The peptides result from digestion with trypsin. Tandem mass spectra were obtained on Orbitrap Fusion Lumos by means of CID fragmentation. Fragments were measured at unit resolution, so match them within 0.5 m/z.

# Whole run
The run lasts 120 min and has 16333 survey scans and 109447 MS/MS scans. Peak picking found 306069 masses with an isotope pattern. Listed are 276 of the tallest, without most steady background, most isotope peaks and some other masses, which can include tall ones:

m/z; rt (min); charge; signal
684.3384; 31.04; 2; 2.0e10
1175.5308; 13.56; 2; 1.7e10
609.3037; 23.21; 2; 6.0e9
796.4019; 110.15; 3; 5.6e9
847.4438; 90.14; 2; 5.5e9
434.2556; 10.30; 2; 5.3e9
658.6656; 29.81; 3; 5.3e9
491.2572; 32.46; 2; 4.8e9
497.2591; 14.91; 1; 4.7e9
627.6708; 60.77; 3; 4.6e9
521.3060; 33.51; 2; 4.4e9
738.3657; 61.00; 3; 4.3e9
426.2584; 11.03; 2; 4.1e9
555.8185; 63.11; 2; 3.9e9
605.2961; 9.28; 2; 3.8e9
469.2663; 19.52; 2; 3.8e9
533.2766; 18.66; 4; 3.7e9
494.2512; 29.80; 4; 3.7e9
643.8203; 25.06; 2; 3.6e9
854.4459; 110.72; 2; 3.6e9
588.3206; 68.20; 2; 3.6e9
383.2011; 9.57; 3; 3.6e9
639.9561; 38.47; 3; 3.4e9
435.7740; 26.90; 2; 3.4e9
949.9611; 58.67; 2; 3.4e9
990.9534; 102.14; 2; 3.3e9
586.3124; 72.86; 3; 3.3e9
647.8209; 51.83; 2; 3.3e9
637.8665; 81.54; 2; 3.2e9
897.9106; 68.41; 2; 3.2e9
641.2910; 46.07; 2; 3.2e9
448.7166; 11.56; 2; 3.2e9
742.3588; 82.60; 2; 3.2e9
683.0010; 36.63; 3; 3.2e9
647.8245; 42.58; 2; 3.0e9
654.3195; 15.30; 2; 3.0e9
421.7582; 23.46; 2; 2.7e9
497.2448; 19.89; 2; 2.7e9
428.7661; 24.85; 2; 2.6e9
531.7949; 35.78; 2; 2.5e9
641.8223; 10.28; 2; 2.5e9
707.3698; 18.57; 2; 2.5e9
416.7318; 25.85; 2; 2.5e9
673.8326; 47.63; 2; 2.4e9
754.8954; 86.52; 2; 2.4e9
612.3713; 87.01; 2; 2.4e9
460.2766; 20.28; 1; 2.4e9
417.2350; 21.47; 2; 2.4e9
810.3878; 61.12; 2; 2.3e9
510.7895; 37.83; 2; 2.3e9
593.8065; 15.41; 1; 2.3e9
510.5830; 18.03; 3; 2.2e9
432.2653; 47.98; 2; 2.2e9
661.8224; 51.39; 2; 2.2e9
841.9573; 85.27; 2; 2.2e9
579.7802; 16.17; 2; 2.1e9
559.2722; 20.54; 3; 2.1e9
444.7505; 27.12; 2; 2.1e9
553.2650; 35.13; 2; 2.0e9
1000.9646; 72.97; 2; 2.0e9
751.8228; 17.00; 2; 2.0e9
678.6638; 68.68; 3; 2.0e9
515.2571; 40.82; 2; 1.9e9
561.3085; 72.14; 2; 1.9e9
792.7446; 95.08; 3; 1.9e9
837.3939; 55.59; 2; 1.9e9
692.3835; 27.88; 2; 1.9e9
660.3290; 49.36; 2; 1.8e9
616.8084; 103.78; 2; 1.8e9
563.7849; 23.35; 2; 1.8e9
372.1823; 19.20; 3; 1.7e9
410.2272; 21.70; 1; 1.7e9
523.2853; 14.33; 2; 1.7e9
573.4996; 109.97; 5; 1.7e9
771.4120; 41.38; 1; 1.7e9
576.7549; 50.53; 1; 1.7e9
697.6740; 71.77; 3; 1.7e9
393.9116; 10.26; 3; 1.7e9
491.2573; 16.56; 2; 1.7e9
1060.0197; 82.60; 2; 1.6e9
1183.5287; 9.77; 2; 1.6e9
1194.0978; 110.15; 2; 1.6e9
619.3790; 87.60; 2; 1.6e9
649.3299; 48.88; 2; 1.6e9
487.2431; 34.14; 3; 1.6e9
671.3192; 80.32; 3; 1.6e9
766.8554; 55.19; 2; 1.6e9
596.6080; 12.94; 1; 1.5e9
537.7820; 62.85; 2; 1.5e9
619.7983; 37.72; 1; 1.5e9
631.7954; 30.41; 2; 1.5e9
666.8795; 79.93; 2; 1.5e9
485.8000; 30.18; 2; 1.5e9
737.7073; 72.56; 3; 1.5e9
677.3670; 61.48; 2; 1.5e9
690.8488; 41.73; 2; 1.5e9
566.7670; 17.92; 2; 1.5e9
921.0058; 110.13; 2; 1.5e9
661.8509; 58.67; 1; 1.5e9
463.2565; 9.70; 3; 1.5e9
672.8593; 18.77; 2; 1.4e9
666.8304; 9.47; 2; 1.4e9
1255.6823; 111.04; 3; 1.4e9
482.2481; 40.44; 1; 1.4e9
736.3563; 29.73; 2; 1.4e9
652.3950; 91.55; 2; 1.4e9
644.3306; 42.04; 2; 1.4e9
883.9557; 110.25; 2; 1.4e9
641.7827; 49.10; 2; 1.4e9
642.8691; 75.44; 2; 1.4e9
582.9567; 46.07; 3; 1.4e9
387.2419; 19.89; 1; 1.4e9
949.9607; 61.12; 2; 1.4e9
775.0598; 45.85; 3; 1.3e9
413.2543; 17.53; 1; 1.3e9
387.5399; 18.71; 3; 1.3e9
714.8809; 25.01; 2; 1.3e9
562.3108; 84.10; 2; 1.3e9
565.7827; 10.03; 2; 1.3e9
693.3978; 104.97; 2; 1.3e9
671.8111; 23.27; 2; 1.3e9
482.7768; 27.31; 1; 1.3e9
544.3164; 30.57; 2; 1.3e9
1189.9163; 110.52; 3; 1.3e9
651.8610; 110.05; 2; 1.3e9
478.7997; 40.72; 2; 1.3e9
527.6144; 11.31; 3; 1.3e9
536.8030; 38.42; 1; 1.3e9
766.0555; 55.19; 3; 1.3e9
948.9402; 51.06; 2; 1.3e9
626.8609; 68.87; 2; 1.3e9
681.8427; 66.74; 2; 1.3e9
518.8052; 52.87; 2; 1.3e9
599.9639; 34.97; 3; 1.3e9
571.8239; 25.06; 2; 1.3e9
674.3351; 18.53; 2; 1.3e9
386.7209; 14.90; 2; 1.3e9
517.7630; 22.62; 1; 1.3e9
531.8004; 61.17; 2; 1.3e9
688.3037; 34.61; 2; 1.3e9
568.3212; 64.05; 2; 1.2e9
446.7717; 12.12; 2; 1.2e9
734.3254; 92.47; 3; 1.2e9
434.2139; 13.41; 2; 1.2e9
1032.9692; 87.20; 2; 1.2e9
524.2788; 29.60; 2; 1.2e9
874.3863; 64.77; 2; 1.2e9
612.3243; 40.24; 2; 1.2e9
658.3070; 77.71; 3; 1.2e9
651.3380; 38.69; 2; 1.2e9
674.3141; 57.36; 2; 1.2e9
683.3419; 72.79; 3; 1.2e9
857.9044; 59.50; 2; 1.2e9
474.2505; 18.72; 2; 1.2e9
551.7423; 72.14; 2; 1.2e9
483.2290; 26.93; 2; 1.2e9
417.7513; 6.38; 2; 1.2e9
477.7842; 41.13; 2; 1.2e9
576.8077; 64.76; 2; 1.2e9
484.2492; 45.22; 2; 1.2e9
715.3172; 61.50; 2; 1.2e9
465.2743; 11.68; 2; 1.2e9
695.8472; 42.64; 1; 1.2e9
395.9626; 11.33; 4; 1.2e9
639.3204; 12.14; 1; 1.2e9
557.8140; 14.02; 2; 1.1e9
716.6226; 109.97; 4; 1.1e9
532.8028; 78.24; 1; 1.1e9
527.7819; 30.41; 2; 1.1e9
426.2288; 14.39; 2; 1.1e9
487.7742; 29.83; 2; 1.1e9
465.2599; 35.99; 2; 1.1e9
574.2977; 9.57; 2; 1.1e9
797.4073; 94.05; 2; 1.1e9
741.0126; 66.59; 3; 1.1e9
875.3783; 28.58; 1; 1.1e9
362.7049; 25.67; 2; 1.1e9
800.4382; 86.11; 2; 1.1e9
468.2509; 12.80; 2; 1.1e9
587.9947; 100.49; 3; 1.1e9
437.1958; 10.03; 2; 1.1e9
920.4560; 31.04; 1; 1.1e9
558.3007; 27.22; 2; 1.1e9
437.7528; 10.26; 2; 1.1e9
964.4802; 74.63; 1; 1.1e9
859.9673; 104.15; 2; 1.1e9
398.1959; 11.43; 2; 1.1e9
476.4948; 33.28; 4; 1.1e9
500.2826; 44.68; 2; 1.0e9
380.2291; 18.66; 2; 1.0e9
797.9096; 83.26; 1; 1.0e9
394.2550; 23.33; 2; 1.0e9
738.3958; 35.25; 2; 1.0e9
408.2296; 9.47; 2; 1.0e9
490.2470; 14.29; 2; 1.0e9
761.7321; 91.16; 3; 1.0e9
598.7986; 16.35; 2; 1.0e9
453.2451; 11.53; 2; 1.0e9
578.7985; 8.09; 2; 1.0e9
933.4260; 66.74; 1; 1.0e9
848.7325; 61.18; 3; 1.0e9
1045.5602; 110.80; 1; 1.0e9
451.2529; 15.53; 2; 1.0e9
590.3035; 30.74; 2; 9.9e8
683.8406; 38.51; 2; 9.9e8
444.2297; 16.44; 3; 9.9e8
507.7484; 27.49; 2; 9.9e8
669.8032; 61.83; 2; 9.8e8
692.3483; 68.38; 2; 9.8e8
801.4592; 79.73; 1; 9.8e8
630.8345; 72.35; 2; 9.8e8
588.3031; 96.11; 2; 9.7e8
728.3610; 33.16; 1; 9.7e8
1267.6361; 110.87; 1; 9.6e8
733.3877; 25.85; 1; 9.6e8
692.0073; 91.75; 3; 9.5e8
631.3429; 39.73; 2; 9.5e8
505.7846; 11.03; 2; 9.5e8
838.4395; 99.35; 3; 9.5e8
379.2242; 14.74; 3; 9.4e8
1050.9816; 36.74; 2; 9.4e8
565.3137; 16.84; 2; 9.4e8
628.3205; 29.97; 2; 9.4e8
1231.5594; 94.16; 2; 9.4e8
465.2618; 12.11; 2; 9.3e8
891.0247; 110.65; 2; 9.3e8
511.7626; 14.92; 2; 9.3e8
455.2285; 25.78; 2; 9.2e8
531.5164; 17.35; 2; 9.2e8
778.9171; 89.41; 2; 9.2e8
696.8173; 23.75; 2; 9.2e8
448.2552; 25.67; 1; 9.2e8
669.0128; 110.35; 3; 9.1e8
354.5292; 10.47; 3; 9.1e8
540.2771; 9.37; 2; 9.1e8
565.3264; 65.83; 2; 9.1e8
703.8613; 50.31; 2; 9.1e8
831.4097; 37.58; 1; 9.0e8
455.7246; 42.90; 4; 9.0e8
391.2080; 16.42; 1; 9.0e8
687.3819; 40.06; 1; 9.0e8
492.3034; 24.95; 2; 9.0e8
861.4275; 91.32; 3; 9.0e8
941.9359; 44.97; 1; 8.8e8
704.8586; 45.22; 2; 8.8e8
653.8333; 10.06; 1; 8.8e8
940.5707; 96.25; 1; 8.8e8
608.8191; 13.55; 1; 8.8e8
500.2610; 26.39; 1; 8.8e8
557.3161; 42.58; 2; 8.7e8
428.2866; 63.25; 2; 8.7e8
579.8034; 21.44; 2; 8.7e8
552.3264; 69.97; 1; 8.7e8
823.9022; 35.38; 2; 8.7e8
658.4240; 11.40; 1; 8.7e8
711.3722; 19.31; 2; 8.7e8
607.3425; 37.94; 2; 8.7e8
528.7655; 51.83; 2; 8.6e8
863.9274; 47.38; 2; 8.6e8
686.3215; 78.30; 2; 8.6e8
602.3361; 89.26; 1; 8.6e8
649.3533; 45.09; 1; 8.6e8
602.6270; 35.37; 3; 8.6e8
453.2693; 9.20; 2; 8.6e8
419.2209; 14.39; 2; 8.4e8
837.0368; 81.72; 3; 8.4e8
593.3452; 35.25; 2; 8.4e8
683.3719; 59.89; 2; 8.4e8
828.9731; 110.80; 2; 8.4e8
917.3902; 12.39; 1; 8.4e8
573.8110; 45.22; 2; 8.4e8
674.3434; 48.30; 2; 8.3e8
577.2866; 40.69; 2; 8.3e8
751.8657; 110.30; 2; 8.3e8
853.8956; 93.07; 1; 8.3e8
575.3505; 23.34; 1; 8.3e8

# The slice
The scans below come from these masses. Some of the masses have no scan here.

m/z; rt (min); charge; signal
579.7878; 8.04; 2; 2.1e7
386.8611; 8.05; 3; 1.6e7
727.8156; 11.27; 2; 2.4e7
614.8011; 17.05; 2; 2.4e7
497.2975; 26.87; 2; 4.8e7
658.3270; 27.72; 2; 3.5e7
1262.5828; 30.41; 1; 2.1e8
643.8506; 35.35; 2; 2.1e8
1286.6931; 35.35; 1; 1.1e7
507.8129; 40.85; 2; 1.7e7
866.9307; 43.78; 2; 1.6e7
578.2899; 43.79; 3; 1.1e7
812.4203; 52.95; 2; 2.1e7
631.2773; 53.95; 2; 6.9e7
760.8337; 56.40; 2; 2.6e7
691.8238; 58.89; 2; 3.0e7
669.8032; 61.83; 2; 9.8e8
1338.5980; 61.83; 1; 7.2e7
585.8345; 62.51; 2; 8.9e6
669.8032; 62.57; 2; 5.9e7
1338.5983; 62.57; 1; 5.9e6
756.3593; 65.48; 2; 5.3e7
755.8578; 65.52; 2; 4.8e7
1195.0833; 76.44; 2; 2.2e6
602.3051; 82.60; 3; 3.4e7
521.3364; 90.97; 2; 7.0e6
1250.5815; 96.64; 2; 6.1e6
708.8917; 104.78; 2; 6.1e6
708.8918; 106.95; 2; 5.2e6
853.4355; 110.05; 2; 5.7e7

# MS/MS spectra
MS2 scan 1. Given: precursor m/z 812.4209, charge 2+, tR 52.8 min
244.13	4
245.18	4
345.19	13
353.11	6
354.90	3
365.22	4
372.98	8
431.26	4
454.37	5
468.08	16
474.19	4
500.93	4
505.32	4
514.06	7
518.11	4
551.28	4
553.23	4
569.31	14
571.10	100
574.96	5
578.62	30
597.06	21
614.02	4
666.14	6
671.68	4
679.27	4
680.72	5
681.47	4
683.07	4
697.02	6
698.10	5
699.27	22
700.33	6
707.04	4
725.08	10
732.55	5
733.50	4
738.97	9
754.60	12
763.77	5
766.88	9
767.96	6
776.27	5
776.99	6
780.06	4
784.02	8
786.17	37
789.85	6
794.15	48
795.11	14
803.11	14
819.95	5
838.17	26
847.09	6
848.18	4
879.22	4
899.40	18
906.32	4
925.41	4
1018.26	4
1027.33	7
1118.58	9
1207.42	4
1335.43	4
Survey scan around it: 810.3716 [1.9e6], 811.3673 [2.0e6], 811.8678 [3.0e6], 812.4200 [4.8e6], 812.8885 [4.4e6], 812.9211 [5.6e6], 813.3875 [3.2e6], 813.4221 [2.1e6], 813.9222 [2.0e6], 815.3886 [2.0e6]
Annotation: y3 = 345.19 | b4 = 353.11 | b5 = 468.08 | y4 = 474.19 | y5-H2O = 553.23 | y5 = 571.10 | y10(2+) = 578.62 | b6 = 597.06 | y12(2+) = 671.68 | y6 = 699.27 | b7-H2O = 707.04 | b7 = 725.08 | y7 = 786.17 | precursor-H2O(2+) = 803.11 | b8 = 838.17 | y8 = 899.40 | y9 = 1027.33
Peptide: (-17.03)-QLGADEQLSKPEIGR
Match confidence: 99%

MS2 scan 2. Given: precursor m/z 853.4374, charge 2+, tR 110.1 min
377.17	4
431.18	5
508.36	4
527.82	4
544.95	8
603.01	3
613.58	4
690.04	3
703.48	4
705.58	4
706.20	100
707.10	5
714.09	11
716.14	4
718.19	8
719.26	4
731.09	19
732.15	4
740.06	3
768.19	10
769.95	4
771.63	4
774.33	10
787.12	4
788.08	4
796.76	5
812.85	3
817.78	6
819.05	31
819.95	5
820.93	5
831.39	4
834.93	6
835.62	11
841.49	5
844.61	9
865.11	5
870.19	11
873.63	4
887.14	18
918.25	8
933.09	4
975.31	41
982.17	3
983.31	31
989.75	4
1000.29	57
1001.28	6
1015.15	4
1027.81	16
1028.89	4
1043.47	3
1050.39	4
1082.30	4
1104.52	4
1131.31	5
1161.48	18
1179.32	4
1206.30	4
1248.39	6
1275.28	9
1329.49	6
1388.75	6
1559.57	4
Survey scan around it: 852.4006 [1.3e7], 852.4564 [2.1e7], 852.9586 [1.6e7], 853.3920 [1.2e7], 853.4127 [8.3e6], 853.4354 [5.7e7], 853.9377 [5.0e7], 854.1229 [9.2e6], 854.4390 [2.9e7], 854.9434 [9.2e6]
Annotation: y3 = 377.17 | b4 = 431.18 | b5 = 544.95 | y6 = 706.20 | y6 iso1 = 707.10 | b6-NH3 = 714.09 | b6 = 731.09 | b6 iso1 = 732.15 | y13(2+) = 768.19 | y7 = 819.05 | y7 iso1 = 819.95 | b8-NH3 = 870.19 | b8 = 887.14 | y8 = 918.25 | y9 = 975.31 | b9-H2O = 982.17 | b9-NH3 = 983.31 | b9 = 1000.29 | b9 iso1 = 1001.28 | y10 = 1161.48 | y11 = 1275.28 | b12 = 1329.49 | b14 = 1559.57
Peptide: GLM(+15.99)INWGVIPTMTEK
Match confidence: 99%

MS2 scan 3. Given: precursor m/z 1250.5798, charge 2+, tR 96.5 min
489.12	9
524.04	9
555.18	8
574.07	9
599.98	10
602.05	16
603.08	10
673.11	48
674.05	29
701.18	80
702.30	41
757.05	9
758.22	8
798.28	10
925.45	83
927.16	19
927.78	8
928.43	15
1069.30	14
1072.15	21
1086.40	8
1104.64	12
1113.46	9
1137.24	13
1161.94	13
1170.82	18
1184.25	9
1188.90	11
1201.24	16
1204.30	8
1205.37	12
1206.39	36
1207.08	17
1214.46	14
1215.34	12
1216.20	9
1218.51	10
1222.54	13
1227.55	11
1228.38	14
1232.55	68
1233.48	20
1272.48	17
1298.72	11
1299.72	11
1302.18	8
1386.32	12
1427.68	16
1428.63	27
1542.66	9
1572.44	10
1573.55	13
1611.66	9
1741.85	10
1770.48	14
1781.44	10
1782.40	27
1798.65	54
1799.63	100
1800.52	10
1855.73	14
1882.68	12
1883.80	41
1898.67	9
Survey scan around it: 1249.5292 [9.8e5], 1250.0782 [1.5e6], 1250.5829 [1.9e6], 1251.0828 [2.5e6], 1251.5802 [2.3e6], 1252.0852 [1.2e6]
Annotation: y3 = 489.12 | a6 = 574.07 | y4-NH3 = 599.98 | b6 = 602.05 | a7 = 673.11 | b7 = 701.18 | b7 iso1 = 702.30 | b8 = 798.28 | b9 = 927.16 | y7 = 1072.15 | b10 = 1113.46 | y8-NH3 = 1184.25 | y8 = 1201.24 | b11 = 1227.55 | y9 = 1272.48 | y10 = 1386.32 | b13 = 1427.68 | y11 = 1572.44 | y13-NH3 = 1781.44 | y13 = 1798.65 | b16 = 1882.68
Peptide: RGVAAFVPEWNAENC(+125.05)IQC(+125.05)NK picked at isotope +1
Match confidence: 80%
Other possibilities: RGVAAFVPEWN(+0.98)AENC(+125.05)IQC(+125.05)NK - 15%
Deamidation and a 13C precursor both add about 1 Da.

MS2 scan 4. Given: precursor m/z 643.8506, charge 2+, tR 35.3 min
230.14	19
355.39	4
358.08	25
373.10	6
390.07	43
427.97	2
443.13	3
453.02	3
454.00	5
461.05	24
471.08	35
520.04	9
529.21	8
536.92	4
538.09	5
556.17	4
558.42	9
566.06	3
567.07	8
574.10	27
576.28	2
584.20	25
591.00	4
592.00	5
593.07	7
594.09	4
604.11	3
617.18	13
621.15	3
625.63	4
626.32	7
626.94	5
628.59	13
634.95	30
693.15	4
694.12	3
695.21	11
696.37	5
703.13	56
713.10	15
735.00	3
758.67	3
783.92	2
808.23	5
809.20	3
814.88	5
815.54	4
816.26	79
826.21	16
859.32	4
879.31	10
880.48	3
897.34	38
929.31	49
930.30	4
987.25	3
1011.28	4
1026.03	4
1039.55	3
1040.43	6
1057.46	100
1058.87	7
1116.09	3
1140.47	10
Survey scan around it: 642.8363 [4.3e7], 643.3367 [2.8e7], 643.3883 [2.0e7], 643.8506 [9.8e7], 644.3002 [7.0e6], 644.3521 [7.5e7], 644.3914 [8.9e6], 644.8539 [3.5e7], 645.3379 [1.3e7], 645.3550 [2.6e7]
Annotation: b2 = 230.14 | b3 = 358.08 | y3-NH3 = 373.10 | y3 = 390.07 | b4-H2O = 453.02 | b4-NH3 = 454.00 | y4 = 461.05 | b4 = 471.08 | y9(2+) = 529.21 | b5-NH3 = 567.07 | y5 = 574.10 | b5 = 584.20 | precursor-H2O(2+) = 634.95 | b6-H2O = 695.21 | b6-H2O iso1 = 696.37 | y6 = 703.13 | b6 = 713.10 | b7-H2O = 808.23 | y7 = 816.26 | b7 = 826.21 | b8-H2O = 879.31 | b8-H2O iso1 = 880.48 | b8 = 897.34 | y8 = 929.31 | y8 iso1 = 930.30 | b9 = 1011.28 | y9-NH3 = 1040.43 | y9 = 1057.46 | b10 = 1140.47
Peptide: TQQIIELANEK
Match confidence: 99%

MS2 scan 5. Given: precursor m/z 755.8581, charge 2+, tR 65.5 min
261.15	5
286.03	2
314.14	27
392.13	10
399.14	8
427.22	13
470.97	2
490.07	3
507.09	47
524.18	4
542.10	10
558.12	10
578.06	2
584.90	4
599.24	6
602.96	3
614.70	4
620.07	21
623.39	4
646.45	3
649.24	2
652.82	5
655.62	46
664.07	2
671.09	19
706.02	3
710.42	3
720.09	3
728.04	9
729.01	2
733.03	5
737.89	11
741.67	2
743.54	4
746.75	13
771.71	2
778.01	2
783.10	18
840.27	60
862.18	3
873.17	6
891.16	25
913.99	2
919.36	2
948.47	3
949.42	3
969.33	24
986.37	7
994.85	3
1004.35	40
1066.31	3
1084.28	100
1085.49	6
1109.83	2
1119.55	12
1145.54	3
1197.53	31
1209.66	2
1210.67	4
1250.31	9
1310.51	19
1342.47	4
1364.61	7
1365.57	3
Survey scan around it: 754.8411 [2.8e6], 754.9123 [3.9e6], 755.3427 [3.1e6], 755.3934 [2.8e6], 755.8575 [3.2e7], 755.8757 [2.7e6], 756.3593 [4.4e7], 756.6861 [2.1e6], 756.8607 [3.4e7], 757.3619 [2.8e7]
Annotation: y2 = 261.15 | a3 = 286.03 | b3 = 314.14 | y3 = 392.13 | a4 = 399.14 | b4 = 427.22 | y4-NH3 = 490.07 | y4 = 507.09 | b5-H2O = 524.18 | b5 = 542.10 | y10(2+) = 599.24 | y5 = 620.07 | y11(2+) = 655.62 | b6 = 671.09 | b7 = 728.04 | b7 iso1 = 729.01 | precursor-H2O(2+) = 746.75 | y6 = 783.10 | y7 = 840.27 | b8-H2O = 873.17 | b8 = 891.16 | y8 = 969.33 | b9-H2O = 986.37 | b9 = 1004.35 | y9-H2O = 1066.31 | y9 = 1084.28 | b10 = 1119.55 | y10 = 1197.53 | b11 = 1250.31 | y11 = 1310.51 | b12 = 1364.61 | b12 iso1 = 1365.57
Peptide: AELIDEGYIDMNK
Match confidence: 99%

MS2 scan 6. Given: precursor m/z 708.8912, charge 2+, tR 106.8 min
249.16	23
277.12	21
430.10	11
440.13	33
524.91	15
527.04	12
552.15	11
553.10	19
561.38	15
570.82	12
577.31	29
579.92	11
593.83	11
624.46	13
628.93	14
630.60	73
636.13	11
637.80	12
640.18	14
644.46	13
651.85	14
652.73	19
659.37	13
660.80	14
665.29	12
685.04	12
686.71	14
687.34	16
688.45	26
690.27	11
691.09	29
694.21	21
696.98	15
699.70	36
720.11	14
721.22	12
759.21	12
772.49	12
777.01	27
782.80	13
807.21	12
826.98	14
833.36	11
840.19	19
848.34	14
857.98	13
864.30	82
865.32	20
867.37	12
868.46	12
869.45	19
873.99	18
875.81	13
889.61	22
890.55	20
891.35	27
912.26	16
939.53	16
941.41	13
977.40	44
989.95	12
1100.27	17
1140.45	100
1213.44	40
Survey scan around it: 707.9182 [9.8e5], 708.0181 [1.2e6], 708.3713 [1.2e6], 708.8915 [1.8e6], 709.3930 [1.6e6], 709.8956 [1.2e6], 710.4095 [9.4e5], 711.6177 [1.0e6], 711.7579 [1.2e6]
Annotation: b2 = 277.12 | y4 = 430.10 | b3 = 440.13 | b4 = 553.10 | y10(2+) = 570.82 | y5 = 577.31 | b5 = 640.18 | precursor-H2O(2+) = 699.70 | b7 = 840.19 | y8 = 864.30 | y8 iso1 = 865.32 | y9 = 977.40 | b9 = 1100.27 | y10 = 1140.45 | b10 = 1213.44
Peptide: IYYISAEFLIGK
Match confidence: 75%
Other possibilities: LYYISAEFLIGK - 25%
I/L variants: identical fragment masses.

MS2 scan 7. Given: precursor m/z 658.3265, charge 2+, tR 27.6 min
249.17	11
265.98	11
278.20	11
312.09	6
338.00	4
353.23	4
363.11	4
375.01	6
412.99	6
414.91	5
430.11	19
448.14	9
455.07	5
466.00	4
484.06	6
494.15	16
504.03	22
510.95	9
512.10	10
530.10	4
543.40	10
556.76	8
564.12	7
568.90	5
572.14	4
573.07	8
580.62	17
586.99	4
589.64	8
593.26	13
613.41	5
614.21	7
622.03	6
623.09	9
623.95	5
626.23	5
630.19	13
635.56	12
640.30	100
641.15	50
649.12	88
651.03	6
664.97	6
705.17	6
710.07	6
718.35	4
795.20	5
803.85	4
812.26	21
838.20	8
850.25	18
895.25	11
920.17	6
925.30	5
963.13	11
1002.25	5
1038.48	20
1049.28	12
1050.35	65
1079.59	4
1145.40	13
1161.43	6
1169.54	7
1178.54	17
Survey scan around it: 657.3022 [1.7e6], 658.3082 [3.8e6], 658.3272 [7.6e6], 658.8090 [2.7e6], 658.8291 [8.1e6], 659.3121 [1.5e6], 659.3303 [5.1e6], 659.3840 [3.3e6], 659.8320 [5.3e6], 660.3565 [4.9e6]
Annotation: b2 = 265.98 | y2 = 278.20 | b4-H2O = 448.14 | b4 = 466.00 | y4 = 504.03 | y10-H2O(2+) = 580.62 | y10(2+) = 589.64 | precursor-H2O(2+) = 649.12 | b7-NH3 = 795.20 | b7 = 812.26 | y7 = 850.25 | y8 = 963.13 | b9 = 1038.48 | y9 = 1050.35 | y10-NH3 = 1161.43 | b10 = 1169.54 | y10 = 1178.54
Peptide: HQSIAQFPEMK
Match confidence: 99%

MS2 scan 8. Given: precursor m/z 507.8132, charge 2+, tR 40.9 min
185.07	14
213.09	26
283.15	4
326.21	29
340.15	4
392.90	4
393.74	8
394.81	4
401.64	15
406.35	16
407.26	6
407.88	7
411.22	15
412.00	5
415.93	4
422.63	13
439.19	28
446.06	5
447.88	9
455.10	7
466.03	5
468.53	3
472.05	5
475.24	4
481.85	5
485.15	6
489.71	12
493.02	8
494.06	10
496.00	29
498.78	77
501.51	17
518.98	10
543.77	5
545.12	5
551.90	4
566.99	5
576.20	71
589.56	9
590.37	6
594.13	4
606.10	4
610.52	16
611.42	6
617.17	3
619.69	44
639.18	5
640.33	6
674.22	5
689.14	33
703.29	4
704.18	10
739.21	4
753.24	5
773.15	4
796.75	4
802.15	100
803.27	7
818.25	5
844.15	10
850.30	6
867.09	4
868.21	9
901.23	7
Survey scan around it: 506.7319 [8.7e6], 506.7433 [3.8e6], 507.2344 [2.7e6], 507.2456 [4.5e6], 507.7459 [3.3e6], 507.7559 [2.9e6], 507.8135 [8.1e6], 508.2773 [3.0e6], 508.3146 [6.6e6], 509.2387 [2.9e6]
Annotation: a2 = 185.07 | b2 = 213.09 | b3 = 326.21 | y8(2+) = 401.64 | a4 = 411.22 | b4 = 439.19 | y4 = 447.88 | b5 = 496.00 | precursor-H2O(2+) = 498.78 | y5 = 518.98 | b6 = 566.99 | y6 = 576.20 | y7 = 689.14 | b8 = 739.21 | y8 = 802.15 | y8 iso1 = 803.27 | b9-H2O = 850.30 | b9 = 868.21 | y9 = 901.23
Peptide: LVLLGATAEK
Match confidence: 99%

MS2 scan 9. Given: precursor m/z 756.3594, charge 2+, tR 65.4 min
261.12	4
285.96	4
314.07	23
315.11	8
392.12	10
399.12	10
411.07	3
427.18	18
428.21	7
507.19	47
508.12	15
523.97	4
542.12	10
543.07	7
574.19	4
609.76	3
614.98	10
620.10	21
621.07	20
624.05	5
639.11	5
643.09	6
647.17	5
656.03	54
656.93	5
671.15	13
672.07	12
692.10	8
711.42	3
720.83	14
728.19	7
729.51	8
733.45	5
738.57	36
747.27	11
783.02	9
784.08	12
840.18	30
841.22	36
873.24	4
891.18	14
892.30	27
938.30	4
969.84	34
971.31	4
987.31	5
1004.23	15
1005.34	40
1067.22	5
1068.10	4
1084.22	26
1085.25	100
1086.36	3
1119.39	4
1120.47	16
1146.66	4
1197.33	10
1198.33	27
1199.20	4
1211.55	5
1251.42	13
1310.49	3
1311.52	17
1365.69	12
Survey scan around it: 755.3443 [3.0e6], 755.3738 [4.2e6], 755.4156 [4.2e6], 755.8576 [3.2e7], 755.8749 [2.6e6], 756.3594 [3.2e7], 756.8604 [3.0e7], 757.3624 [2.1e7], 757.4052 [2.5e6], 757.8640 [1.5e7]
Annotation: y2 = 261.12 | a3 = 285.96 | b3 = 314.07 | y3 = 392.12 | a4 = 399.12 | b4 = 427.18 | b4 iso1 = 428.21 | y4 = 507.19 | y4 iso1 = 508.12 | b5-H2O = 523.97 | b5 = 542.12 | y5 = 620.10 | a6 = 643.09 | y11(2+) = 656.03 | b6 = 671.15 | b7 = 728.19 | y6 = 783.02 | y7 = 840.18 | b8-H2O = 873.24 | b8 = 891.18 | b9 = 1004.23 | y9-NH3 = 1067.22 | y9-NH3 iso1 = 1068.10 | y9 = 1084.22 | b10 = 1119.39 | y10 = 1197.33 | y11 = 1310.49
Peptide: AELIDEGYIDMNK picked at isotope +1
Match confidence: 99%

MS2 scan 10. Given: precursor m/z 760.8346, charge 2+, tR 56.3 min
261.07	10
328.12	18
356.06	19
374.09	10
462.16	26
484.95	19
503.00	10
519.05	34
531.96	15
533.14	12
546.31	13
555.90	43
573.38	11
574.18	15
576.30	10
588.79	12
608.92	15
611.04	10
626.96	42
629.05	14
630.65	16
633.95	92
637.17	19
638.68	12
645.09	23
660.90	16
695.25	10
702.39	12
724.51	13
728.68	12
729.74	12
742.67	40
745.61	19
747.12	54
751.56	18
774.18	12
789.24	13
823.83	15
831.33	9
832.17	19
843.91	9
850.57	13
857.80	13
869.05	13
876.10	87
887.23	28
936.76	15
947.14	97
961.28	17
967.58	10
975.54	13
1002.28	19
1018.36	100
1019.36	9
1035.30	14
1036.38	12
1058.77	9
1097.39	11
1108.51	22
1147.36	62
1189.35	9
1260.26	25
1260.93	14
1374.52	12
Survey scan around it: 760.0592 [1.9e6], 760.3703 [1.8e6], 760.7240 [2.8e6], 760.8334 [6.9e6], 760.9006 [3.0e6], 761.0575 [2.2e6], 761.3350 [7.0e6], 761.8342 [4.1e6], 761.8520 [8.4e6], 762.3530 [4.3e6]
Annotation: b2 = 261.07 | b3-H2O = 356.06 | b3 = 374.09 | y3 = 462.16 | b4-H2O = 484.95 | b4 = 503.00 | y4 = 519.05 | b5-H2O = 555.90 | b5 or y10(2+) = 574.18 | b6-H2O = 626.96 | y11(2+) = 630.65 | y5 = 633.95 | b6 = 645.09 | y6 = 747.12 | precursor-H2O(2+) = 751.56 | b7 = 774.18 | y7 = 876.10 | b8 = 887.23 | y8 = 947.14 | b9 = 1002.28 | y9 = 1018.36 | y9 iso1 = 1019.36 | y10 = 1147.36 | y11 = 1260.26 | b12 = 1374.52
Peptide: EMIEAAEIDGC(+125.05)SK
Match confidence: 99%

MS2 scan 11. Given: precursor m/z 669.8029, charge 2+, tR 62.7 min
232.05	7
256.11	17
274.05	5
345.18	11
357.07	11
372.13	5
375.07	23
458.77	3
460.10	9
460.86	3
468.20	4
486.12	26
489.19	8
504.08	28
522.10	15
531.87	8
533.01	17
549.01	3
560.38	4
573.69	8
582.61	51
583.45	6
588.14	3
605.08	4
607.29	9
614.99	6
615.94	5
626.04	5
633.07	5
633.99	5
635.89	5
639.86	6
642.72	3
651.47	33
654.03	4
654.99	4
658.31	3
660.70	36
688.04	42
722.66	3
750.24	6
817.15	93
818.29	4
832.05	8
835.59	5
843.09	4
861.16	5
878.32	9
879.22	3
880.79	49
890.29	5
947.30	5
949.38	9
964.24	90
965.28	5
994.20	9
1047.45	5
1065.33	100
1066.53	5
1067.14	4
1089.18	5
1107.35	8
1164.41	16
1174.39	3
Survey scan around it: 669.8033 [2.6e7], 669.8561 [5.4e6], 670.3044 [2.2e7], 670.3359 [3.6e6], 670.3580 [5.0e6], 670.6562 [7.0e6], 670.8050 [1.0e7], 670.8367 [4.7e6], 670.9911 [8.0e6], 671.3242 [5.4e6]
Annotation: y2 = 232.05 | b3-H2O = 256.11 | b3 = 274.05 | y3 = 345.18 | b4-H2O = 357.07 | b4 = 375.07 | y4 = 460.10 | b5-H2O = 504.08 | b5 = 522.10 | y8(2+) = 533.01 | y9-H2O(2+) = 573.69 | y9(2+) = 582.61 | b6-H2O = 633.07 | precursor-H2O(2+) = 660.70 | y5 = 688.04 | y6 = 817.15 | y6 iso1 = 818.29 | b7-H2O = 861.16 | y7-NH3 = 947.30 | y7 = 964.24 | y7 iso1 = 965.28 | b8 = 994.20 | y8-H2O = 1047.45 | y8 = 1065.33 | y8 iso1 = 1066.53 | b9-H2O = 1089.18 | b9 = 1107.35 | y9 or b10 = 1164.41
Peptide: SSVTFEC(+125.05)DLGR
Match confidence: 99%

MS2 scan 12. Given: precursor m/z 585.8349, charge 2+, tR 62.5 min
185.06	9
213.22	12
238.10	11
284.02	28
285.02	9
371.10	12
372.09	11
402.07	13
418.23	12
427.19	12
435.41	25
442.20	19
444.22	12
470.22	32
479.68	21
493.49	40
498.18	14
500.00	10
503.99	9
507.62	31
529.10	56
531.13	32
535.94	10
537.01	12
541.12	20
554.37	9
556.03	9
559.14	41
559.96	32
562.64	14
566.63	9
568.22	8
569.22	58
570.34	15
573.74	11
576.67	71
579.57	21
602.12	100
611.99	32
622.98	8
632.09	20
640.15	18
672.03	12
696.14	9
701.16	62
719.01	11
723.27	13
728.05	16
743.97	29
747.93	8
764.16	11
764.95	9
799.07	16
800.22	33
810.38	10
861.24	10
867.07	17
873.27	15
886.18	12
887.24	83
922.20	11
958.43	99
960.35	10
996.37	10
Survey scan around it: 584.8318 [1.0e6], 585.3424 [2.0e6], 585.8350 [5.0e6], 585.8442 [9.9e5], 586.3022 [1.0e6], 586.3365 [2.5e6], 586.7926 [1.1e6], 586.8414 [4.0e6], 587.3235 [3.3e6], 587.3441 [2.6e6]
Annotation: a2 = 185.06 | b3 = 284.02 | y3 = 402.07 | a4 = 442.20 | y7(2+) = 444.22 | b4 = 470.22 | y8(2+) = 479.68 | y9(2+) = 529.10 | y4 = 531.13 | b5 = 569.22 | b5 iso1 = 570.34 | precursor-H2O(2+) = 576.67 | y5 = 602.12 | b6 = 640.15 | y6 = 701.16 | y7 = 887.24 | y8 = 958.43 | b9 = 996.37
Peptide: LVAWVAENIR
Match confidence: 99%

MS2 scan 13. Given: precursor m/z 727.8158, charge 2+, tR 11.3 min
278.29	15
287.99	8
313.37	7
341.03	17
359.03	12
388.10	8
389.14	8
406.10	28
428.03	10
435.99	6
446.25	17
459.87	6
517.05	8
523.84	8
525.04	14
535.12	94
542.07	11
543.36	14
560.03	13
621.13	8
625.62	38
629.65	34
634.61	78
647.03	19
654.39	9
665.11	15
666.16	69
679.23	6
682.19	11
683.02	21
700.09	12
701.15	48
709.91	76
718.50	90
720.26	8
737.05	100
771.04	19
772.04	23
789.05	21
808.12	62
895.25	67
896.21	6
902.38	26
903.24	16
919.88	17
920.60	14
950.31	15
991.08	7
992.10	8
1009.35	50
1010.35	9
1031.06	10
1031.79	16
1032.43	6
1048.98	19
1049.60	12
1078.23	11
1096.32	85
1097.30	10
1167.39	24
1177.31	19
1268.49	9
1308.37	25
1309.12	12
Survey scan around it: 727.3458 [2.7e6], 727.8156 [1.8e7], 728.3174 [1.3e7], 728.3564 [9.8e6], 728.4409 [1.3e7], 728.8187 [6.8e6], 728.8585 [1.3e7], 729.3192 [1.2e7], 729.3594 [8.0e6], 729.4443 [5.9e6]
Annotation: b3 = 287.99 | b4-H2O = 341.03 | b4 = 359.03 | y3-H2O = 388.10 | y3 = 406.10 | b5-H2O = 428.03 | y4-H2O = 517.05 | y4 = 535.12 | b6-H2O = 542.07 | b6 = 560.03 | y12(2+) = 634.61 | b7 = 647.03 | y5 = 666.16 | b8-H2O = 700.09 | b8-NH3 = 701.15 | precursor-H2O(2+) = 718.50 | y6-NH3 = 720.26 | y6 = 737.05 | b9 = 789.05 | y7 = 808.12 | y8 = 895.25 | y8 iso1 = 896.21 | y9 = 1009.35 | y9 iso1 = 1010.35 | b11-NH3 = 1032.43 | y10 = 1096.32 | y10 iso1 = 1097.30 | y11 = 1167.39 | b12 = 1177.31 | y12 = 1268.49 | b13 = 1308.37
Peptide: GETASNSAAMEQMK
Match confidence: 99%

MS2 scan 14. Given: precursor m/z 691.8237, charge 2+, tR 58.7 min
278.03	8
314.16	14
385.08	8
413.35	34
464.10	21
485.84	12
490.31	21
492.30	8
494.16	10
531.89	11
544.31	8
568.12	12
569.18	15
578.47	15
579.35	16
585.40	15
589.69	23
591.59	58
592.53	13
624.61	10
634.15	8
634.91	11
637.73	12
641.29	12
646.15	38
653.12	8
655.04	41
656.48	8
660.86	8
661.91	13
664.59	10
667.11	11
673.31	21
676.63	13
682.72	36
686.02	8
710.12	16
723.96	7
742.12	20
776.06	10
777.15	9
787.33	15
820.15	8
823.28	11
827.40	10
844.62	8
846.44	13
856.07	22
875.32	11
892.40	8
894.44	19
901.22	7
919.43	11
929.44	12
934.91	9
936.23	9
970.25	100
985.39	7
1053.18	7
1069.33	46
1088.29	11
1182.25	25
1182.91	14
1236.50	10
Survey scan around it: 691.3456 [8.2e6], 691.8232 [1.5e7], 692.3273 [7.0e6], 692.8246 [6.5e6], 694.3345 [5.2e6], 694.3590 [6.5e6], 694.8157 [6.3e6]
Annotation: y2 = 278.03 | b3 = 314.16 | a4 = 385.08 | b4 = 413.35 | y3 = 464.10 | y7(2+) = 485.84 | y4 = 579.35 | y9(2+) = 591.59 | b6 = 641.29 | y10(2+) = 656.48 | precursor-H2O(2+) = 682.72 | y5 = 742.12 | b7-NH3 = 787.33 | y6 = 856.07 | b8-H2O = 901.22 | b8 = 919.43 | y7 = 970.25 | y8 = 1069.33 | b9-NH3 = 1088.29 | y9 = 1182.25 | b10 = 1236.50
Peptide: AELVNNYDWMK
Match confidence: 99%

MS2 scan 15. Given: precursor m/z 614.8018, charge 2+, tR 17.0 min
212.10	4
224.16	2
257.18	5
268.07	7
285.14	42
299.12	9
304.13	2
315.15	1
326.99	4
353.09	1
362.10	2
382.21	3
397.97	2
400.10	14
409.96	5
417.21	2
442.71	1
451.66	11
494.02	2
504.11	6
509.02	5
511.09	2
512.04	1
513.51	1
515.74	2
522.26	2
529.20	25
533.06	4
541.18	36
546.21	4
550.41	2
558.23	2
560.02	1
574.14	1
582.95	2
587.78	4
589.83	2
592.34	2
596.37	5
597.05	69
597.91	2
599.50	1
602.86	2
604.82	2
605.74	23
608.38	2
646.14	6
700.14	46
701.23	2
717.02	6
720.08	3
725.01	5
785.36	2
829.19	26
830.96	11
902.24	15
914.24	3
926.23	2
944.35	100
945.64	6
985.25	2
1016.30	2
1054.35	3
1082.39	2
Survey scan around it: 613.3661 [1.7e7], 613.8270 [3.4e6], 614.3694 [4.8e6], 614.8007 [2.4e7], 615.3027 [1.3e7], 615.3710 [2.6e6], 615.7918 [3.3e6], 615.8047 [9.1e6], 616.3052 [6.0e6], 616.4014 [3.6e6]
Annotation: a2 = 257.18 | b2 = 285.14 | y2 = 304.13 | b3-H2O = 382.21 | b3 = 400.10 | y4 = 504.11 | b4 = 529.20 | y9(2+) = 541.18 | precursor-H2O(2+) = 605.74 | y6 = 700.14 | y6 iso1 = 701.23 | b6 = 725.01 | y7 = 829.19 | y8 = 944.35 | b9 = 1054.35
Peptide: FHDEPVSIER
Match confidence: 99%

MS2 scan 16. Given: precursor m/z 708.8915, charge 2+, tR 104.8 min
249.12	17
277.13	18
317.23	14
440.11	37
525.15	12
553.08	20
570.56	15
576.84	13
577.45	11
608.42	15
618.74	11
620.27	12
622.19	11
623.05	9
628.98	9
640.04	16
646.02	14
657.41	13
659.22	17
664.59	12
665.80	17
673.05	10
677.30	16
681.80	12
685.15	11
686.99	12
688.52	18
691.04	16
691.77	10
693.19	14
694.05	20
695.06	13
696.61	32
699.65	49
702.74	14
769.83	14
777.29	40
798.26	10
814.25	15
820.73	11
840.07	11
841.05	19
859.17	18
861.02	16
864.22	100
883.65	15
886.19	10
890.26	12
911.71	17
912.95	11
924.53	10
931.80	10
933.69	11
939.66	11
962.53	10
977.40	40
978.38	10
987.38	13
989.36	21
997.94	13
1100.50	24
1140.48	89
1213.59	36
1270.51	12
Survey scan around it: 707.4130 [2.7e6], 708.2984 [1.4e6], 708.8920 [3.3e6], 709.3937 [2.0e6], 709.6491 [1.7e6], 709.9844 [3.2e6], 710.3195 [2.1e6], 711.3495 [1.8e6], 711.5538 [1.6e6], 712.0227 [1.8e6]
Annotation: a2 = 249.12 | b2 = 277.13 | y3 = 317.23 | b3 = 440.11 | a4 = 525.15 | b4 = 553.08 | y5 = 577.45 | b5-H2O = 622.19 | b5 = 640.04 | b6-H2O = 693.19 | precursor-H2O(2+) = 699.65 | y7 = 777.29 | y8 = 864.22 | y9 = 977.40 | y9 iso1 = 978.38 | b8 = 987.38 | b9 = 1100.50 | y10 = 1140.48 | b10 = 1213.59 | b11 = 1270.51
Peptide: IYYISAEFLIGK
Match confidence: 75%
Other possibilities: LYYISAEFLIGK - 25%
I/L variants: identical fragment masses.

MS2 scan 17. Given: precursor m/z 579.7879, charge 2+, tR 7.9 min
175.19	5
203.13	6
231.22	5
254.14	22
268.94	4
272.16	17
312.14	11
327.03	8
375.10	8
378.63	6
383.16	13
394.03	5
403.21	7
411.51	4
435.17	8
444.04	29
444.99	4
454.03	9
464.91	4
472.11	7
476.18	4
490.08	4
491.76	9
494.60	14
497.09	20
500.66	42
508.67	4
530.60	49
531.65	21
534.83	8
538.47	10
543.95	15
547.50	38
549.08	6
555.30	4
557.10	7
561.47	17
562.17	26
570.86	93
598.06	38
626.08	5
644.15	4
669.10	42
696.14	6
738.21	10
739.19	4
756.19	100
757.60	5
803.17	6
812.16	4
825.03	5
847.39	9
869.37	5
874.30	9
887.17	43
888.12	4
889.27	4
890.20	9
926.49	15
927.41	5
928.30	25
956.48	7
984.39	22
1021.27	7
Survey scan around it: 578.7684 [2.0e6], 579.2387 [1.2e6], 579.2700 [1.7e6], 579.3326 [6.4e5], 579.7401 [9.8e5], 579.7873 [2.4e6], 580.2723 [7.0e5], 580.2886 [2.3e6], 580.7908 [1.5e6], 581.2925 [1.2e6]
Annotation: y1 = 175.19 | b3-H2O = 254.14 | b3 = 272.16 | y2 = 312.14 | a4 = 375.10 | y7(2+) = 378.63 | y3 = 383.16 | b4 = 403.21 | y8(2+) = 444.04 | b5-H2O = 472.11 | b5 = 490.08 | y4 = 497.09 | y9(2+) = 500.66 | precursor-H2O(2+) = 570.86 | y5 = 598.06 | b7-H2O = 644.15 | y6 = 669.10 | y7-H2O = 738.21 | y7 = 756.19 | b9 = 847.39 | y8-H2O = 869.37 | y8 = 887.17 | y8 iso1 = 888.12 | a10 = 956.48 | b10 = 984.39
Peptide: ASIMSATNAHR
Match confidence: 99%

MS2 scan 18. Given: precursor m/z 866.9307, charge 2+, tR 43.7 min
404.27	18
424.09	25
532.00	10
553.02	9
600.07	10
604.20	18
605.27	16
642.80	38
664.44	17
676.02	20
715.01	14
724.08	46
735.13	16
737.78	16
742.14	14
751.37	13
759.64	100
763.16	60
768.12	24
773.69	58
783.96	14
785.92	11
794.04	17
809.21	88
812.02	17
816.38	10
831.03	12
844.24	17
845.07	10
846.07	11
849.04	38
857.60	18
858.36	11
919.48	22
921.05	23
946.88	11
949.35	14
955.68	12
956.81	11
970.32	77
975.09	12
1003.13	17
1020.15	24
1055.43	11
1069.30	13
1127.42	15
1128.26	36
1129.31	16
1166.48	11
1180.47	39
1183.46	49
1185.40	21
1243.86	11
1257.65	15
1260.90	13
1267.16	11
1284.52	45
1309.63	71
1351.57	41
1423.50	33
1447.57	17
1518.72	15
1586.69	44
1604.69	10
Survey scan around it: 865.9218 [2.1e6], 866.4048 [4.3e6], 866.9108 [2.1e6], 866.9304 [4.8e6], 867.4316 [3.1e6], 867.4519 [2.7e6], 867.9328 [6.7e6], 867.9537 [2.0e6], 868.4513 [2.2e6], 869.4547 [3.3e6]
Annotation: y3 = 424.09 | b5-H2O = 532.00 | y4 = 553.02 | y10(2+) = 642.80 | y11(2+) = 724.08 | y12(2+) = 759.64 | y6 = 763.16 | y13(2+) = 809.21 | y7 = 919.48 | b8 = 970.32 | y9-NH3 = 1166.48 | b10 = 1180.47 | y9 = 1183.46 | y10 = 1284.52 | b11 = 1309.63 | b12 = 1423.50 | y11 = 1447.57 | y12 = 1518.72 | b13 = 1586.69
Peptide: DVAYTYTRPLENYK
Match confidence: 99%

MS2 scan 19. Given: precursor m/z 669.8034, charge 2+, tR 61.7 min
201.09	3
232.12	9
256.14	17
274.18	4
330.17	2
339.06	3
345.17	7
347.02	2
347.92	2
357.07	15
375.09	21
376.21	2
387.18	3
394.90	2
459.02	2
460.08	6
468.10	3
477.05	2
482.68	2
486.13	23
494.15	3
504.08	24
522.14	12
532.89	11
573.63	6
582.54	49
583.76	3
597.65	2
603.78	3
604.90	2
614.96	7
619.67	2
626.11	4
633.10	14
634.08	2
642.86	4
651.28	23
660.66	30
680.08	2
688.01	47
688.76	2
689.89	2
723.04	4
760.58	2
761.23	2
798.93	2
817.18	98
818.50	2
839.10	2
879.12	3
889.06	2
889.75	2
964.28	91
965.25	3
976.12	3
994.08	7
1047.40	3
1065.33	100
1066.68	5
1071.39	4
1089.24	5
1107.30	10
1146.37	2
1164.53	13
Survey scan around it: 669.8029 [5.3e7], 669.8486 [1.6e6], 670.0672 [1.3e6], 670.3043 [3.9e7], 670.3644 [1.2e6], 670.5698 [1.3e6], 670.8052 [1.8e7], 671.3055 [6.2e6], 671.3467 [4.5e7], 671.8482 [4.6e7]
The same precursor as scan 11. The peaks in common include that scan's y2, y3, y4, y5, y6, y7, y8 and y9(2+).
Annotation: y2 = 232.12 | b3-H2O = 256.14 | b3 = 274.18 | y3 = 345.17 | b4-H2O = 357.07 | b4 = 375.09 | b4 iso1 = 376.21 | y4 = 460.08 | a5 = 494.15 | b5-H2O = 504.08 | b5 = 522.14 | y9(2+) = 582.54 | y10(2+) = 626.11 | b6-H2O = 633.10 | b6-H2O iso1 = 634.08 | b6 = 651.28 | precursor-H2O(2+) = 660.66 | y5 = 688.01 | y6 = 817.18 | b7 = 879.12 | y7 = 964.28 | y7 iso1 = 965.25 | b8-H2O = 976.12 | b8 = 994.08 | y8-H2O = 1047.40 | y8 = 1065.33 | b9-H2O = 1089.24 | b9 = 1107.30 | y9 or b10 = 1164.53
Peptide: SSVTFEC(+125.05)DLGR
Match confidence: 99%

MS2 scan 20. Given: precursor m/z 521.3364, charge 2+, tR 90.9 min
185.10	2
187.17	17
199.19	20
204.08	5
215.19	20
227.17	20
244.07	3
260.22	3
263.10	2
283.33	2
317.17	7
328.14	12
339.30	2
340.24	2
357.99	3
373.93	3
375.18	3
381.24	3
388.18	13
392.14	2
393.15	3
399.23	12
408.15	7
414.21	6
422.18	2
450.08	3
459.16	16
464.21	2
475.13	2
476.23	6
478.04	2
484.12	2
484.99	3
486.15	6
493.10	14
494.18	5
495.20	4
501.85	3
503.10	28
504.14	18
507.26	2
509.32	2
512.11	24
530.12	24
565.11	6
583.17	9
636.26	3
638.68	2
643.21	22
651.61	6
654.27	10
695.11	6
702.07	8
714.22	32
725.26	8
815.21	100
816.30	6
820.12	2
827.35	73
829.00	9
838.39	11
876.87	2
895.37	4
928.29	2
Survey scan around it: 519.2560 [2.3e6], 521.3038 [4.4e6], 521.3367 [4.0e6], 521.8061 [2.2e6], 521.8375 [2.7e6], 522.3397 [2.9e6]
Annotation: a2 = 187.17 | y2 = 204.08 | b2 = 215.19 | y3 = 317.17 | b3 = 328.14 | b4-H2O = 381.24 | y4 = 388.18 | b4 = 399.23 | y5 = 459.16 | y6 = 530.12 | b6-H2O = 565.11 | b6 = 583.17 | b7-H2O = 636.26 | y7 = 643.21 | b7 = 654.27 | y8 = 714.22 | b8 = 725.26 | y9 = 827.35 | b9 = 838.39 | b10 = 895.37
Peptide: TLLALAAALGK
Match confidence: 99%

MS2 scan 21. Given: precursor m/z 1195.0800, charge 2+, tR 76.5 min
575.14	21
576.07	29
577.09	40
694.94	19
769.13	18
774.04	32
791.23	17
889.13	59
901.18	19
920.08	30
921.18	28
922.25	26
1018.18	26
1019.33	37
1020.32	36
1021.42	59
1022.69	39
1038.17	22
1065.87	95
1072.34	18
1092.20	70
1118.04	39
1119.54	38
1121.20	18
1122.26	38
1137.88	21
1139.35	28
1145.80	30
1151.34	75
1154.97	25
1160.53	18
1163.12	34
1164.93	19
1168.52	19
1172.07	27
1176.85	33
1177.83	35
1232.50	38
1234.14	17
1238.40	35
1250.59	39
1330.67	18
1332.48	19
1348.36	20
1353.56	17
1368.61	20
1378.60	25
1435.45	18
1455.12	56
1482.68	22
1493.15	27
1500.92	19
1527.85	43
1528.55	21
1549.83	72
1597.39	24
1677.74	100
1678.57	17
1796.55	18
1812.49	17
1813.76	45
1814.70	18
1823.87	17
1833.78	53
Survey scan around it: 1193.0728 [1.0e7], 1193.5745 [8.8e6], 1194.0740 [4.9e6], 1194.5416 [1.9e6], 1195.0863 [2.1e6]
Annotation: b9 = 769.13 | y7 = 774.04 | y8 or y18(2+) = 889.13 | y22(2+) = 1065.87 | b14 = 1139.35 | y10 = 1151.34 | b15 = 1238.40 | y11 = 1250.59 | y13 = 1378.60 | b17-H2O = 1482.68 | y15 = 1549.83 | y17 = 1677.74 | y17 iso1 = 1678.57 | y19 = 1833.78
Peptide: SGNPSLGVGAGNGAVYVDATANIER
Match confidence: 90%

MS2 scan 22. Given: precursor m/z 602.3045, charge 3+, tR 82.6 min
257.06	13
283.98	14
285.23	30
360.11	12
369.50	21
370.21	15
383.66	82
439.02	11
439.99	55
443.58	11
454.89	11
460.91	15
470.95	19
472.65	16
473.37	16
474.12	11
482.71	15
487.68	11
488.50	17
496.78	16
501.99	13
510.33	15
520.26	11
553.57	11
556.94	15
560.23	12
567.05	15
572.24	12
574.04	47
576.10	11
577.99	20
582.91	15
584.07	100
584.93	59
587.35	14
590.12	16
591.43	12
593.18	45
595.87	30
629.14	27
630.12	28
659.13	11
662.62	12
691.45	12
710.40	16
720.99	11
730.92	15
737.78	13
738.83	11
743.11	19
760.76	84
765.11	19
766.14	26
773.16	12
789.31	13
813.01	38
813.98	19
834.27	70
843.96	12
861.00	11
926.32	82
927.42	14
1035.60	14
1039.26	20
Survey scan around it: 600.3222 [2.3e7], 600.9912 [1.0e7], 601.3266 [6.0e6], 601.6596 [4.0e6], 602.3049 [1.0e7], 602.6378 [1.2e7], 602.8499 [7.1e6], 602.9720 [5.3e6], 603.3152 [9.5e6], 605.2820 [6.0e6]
Annotation: a2 = 257.06 | b7(2+) = 383.66 | b8(2+) = 439.99 | b9(2+) = 496.78 | y8(2+) = 520.26 | b10(2+) or b14(3+) = 553.57 | b5 = 572.24 | b6 = 629.14 | y12(2+) = 710.40 | y13(2+) = 760.76 | b7 = 766.14 | y6 = 813.01 | y6 iso1 = 813.98 | y14(2+) = 834.27 | y7 = 926.32 | y7 iso1 = 927.42 | y8 = 1039.26
Peptide: HFTSVGHIINEFFEK
Match confidence: 99%

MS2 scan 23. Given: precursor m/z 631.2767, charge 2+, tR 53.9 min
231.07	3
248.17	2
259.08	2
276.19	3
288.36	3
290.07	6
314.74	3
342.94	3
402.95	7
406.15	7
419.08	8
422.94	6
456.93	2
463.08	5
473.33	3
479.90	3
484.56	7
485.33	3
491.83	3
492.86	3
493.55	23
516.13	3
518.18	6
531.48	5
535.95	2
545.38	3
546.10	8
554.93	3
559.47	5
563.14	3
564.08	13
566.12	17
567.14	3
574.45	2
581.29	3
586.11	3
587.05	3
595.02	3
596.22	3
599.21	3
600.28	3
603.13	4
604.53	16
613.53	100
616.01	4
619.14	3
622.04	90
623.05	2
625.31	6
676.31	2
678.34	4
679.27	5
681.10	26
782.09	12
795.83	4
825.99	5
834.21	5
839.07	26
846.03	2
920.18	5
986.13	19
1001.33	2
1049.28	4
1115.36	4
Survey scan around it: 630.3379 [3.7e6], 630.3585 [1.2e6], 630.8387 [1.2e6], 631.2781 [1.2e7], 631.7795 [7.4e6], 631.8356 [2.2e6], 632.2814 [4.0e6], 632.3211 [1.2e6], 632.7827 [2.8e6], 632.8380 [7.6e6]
Annotation: y2 = 290.07 | y3 = 419.08 | b3 = 422.94 | b4-NH3 = 463.08 | b4 = 479.90 | y8(2+) = 493.55 | b5-H2O = 563.14 | b5-NH3 = 564.08 | y4 = 566.12 | precursor-H2O(2+) = 622.04 | y5 = 681.10 | y6 = 782.09 | y7 = 839.07 | y8 = 986.13 | y9-H2O = 1115.36
Peptide: QFFGTDFEDR
Match confidence: 99%

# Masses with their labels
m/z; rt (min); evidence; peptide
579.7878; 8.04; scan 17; ASIMSATNAHR
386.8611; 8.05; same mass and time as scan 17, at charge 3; ASIMSATNAHR
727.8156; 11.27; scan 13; GETASNSAAMEQMK
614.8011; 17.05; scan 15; FHDEPVSIER
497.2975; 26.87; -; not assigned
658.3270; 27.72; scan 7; HQSIAQFPEMK
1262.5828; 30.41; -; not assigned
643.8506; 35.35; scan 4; TQQIIELANEK
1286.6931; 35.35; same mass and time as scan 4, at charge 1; TQQIIELANEK
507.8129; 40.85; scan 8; LVLLGATAEK
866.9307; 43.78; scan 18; DVAYTYTRPLENYK
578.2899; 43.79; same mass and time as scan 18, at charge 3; DVAYTYTRPLENYK
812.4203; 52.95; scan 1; (-17.03)-QLGADEQLSKPEIGR
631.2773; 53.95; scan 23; QFFGTDFEDR
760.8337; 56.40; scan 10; EMIEAAEIDGC(+125.05)SK
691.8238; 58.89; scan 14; AELVNNYDWMK
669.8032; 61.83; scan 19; SSVTFEC(+125.05)DLGR
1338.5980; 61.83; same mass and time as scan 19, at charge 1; SSVTFEC(+125.05)DLGR
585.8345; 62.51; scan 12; LVAWVAENIR
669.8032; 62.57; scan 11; SSVTFEC(+125.05)DLGR
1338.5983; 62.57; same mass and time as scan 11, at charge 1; SSVTFEC(+125.05)DLGR
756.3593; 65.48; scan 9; AELIDEGYIDMNK picked at isotope +1
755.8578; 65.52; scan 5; AELIDEGYIDMNK
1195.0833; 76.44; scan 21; SGNPSLGVGAGNGAVYVDATANIER
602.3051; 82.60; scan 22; HFTSVGHIINEFFEK
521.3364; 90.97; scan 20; TLLALAAALGK
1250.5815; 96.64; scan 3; RGVAAFVPEWNAENC(+125.05)IQC(+125.05)NK picked at isotope +1 (uncertain)
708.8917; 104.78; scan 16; IYYISAEFLIGK (I or L uncertain)
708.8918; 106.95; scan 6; IYYISAEFLIGK (I or L uncertain)
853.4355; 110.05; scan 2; GLM(+15.99)INWGVIPTMTEK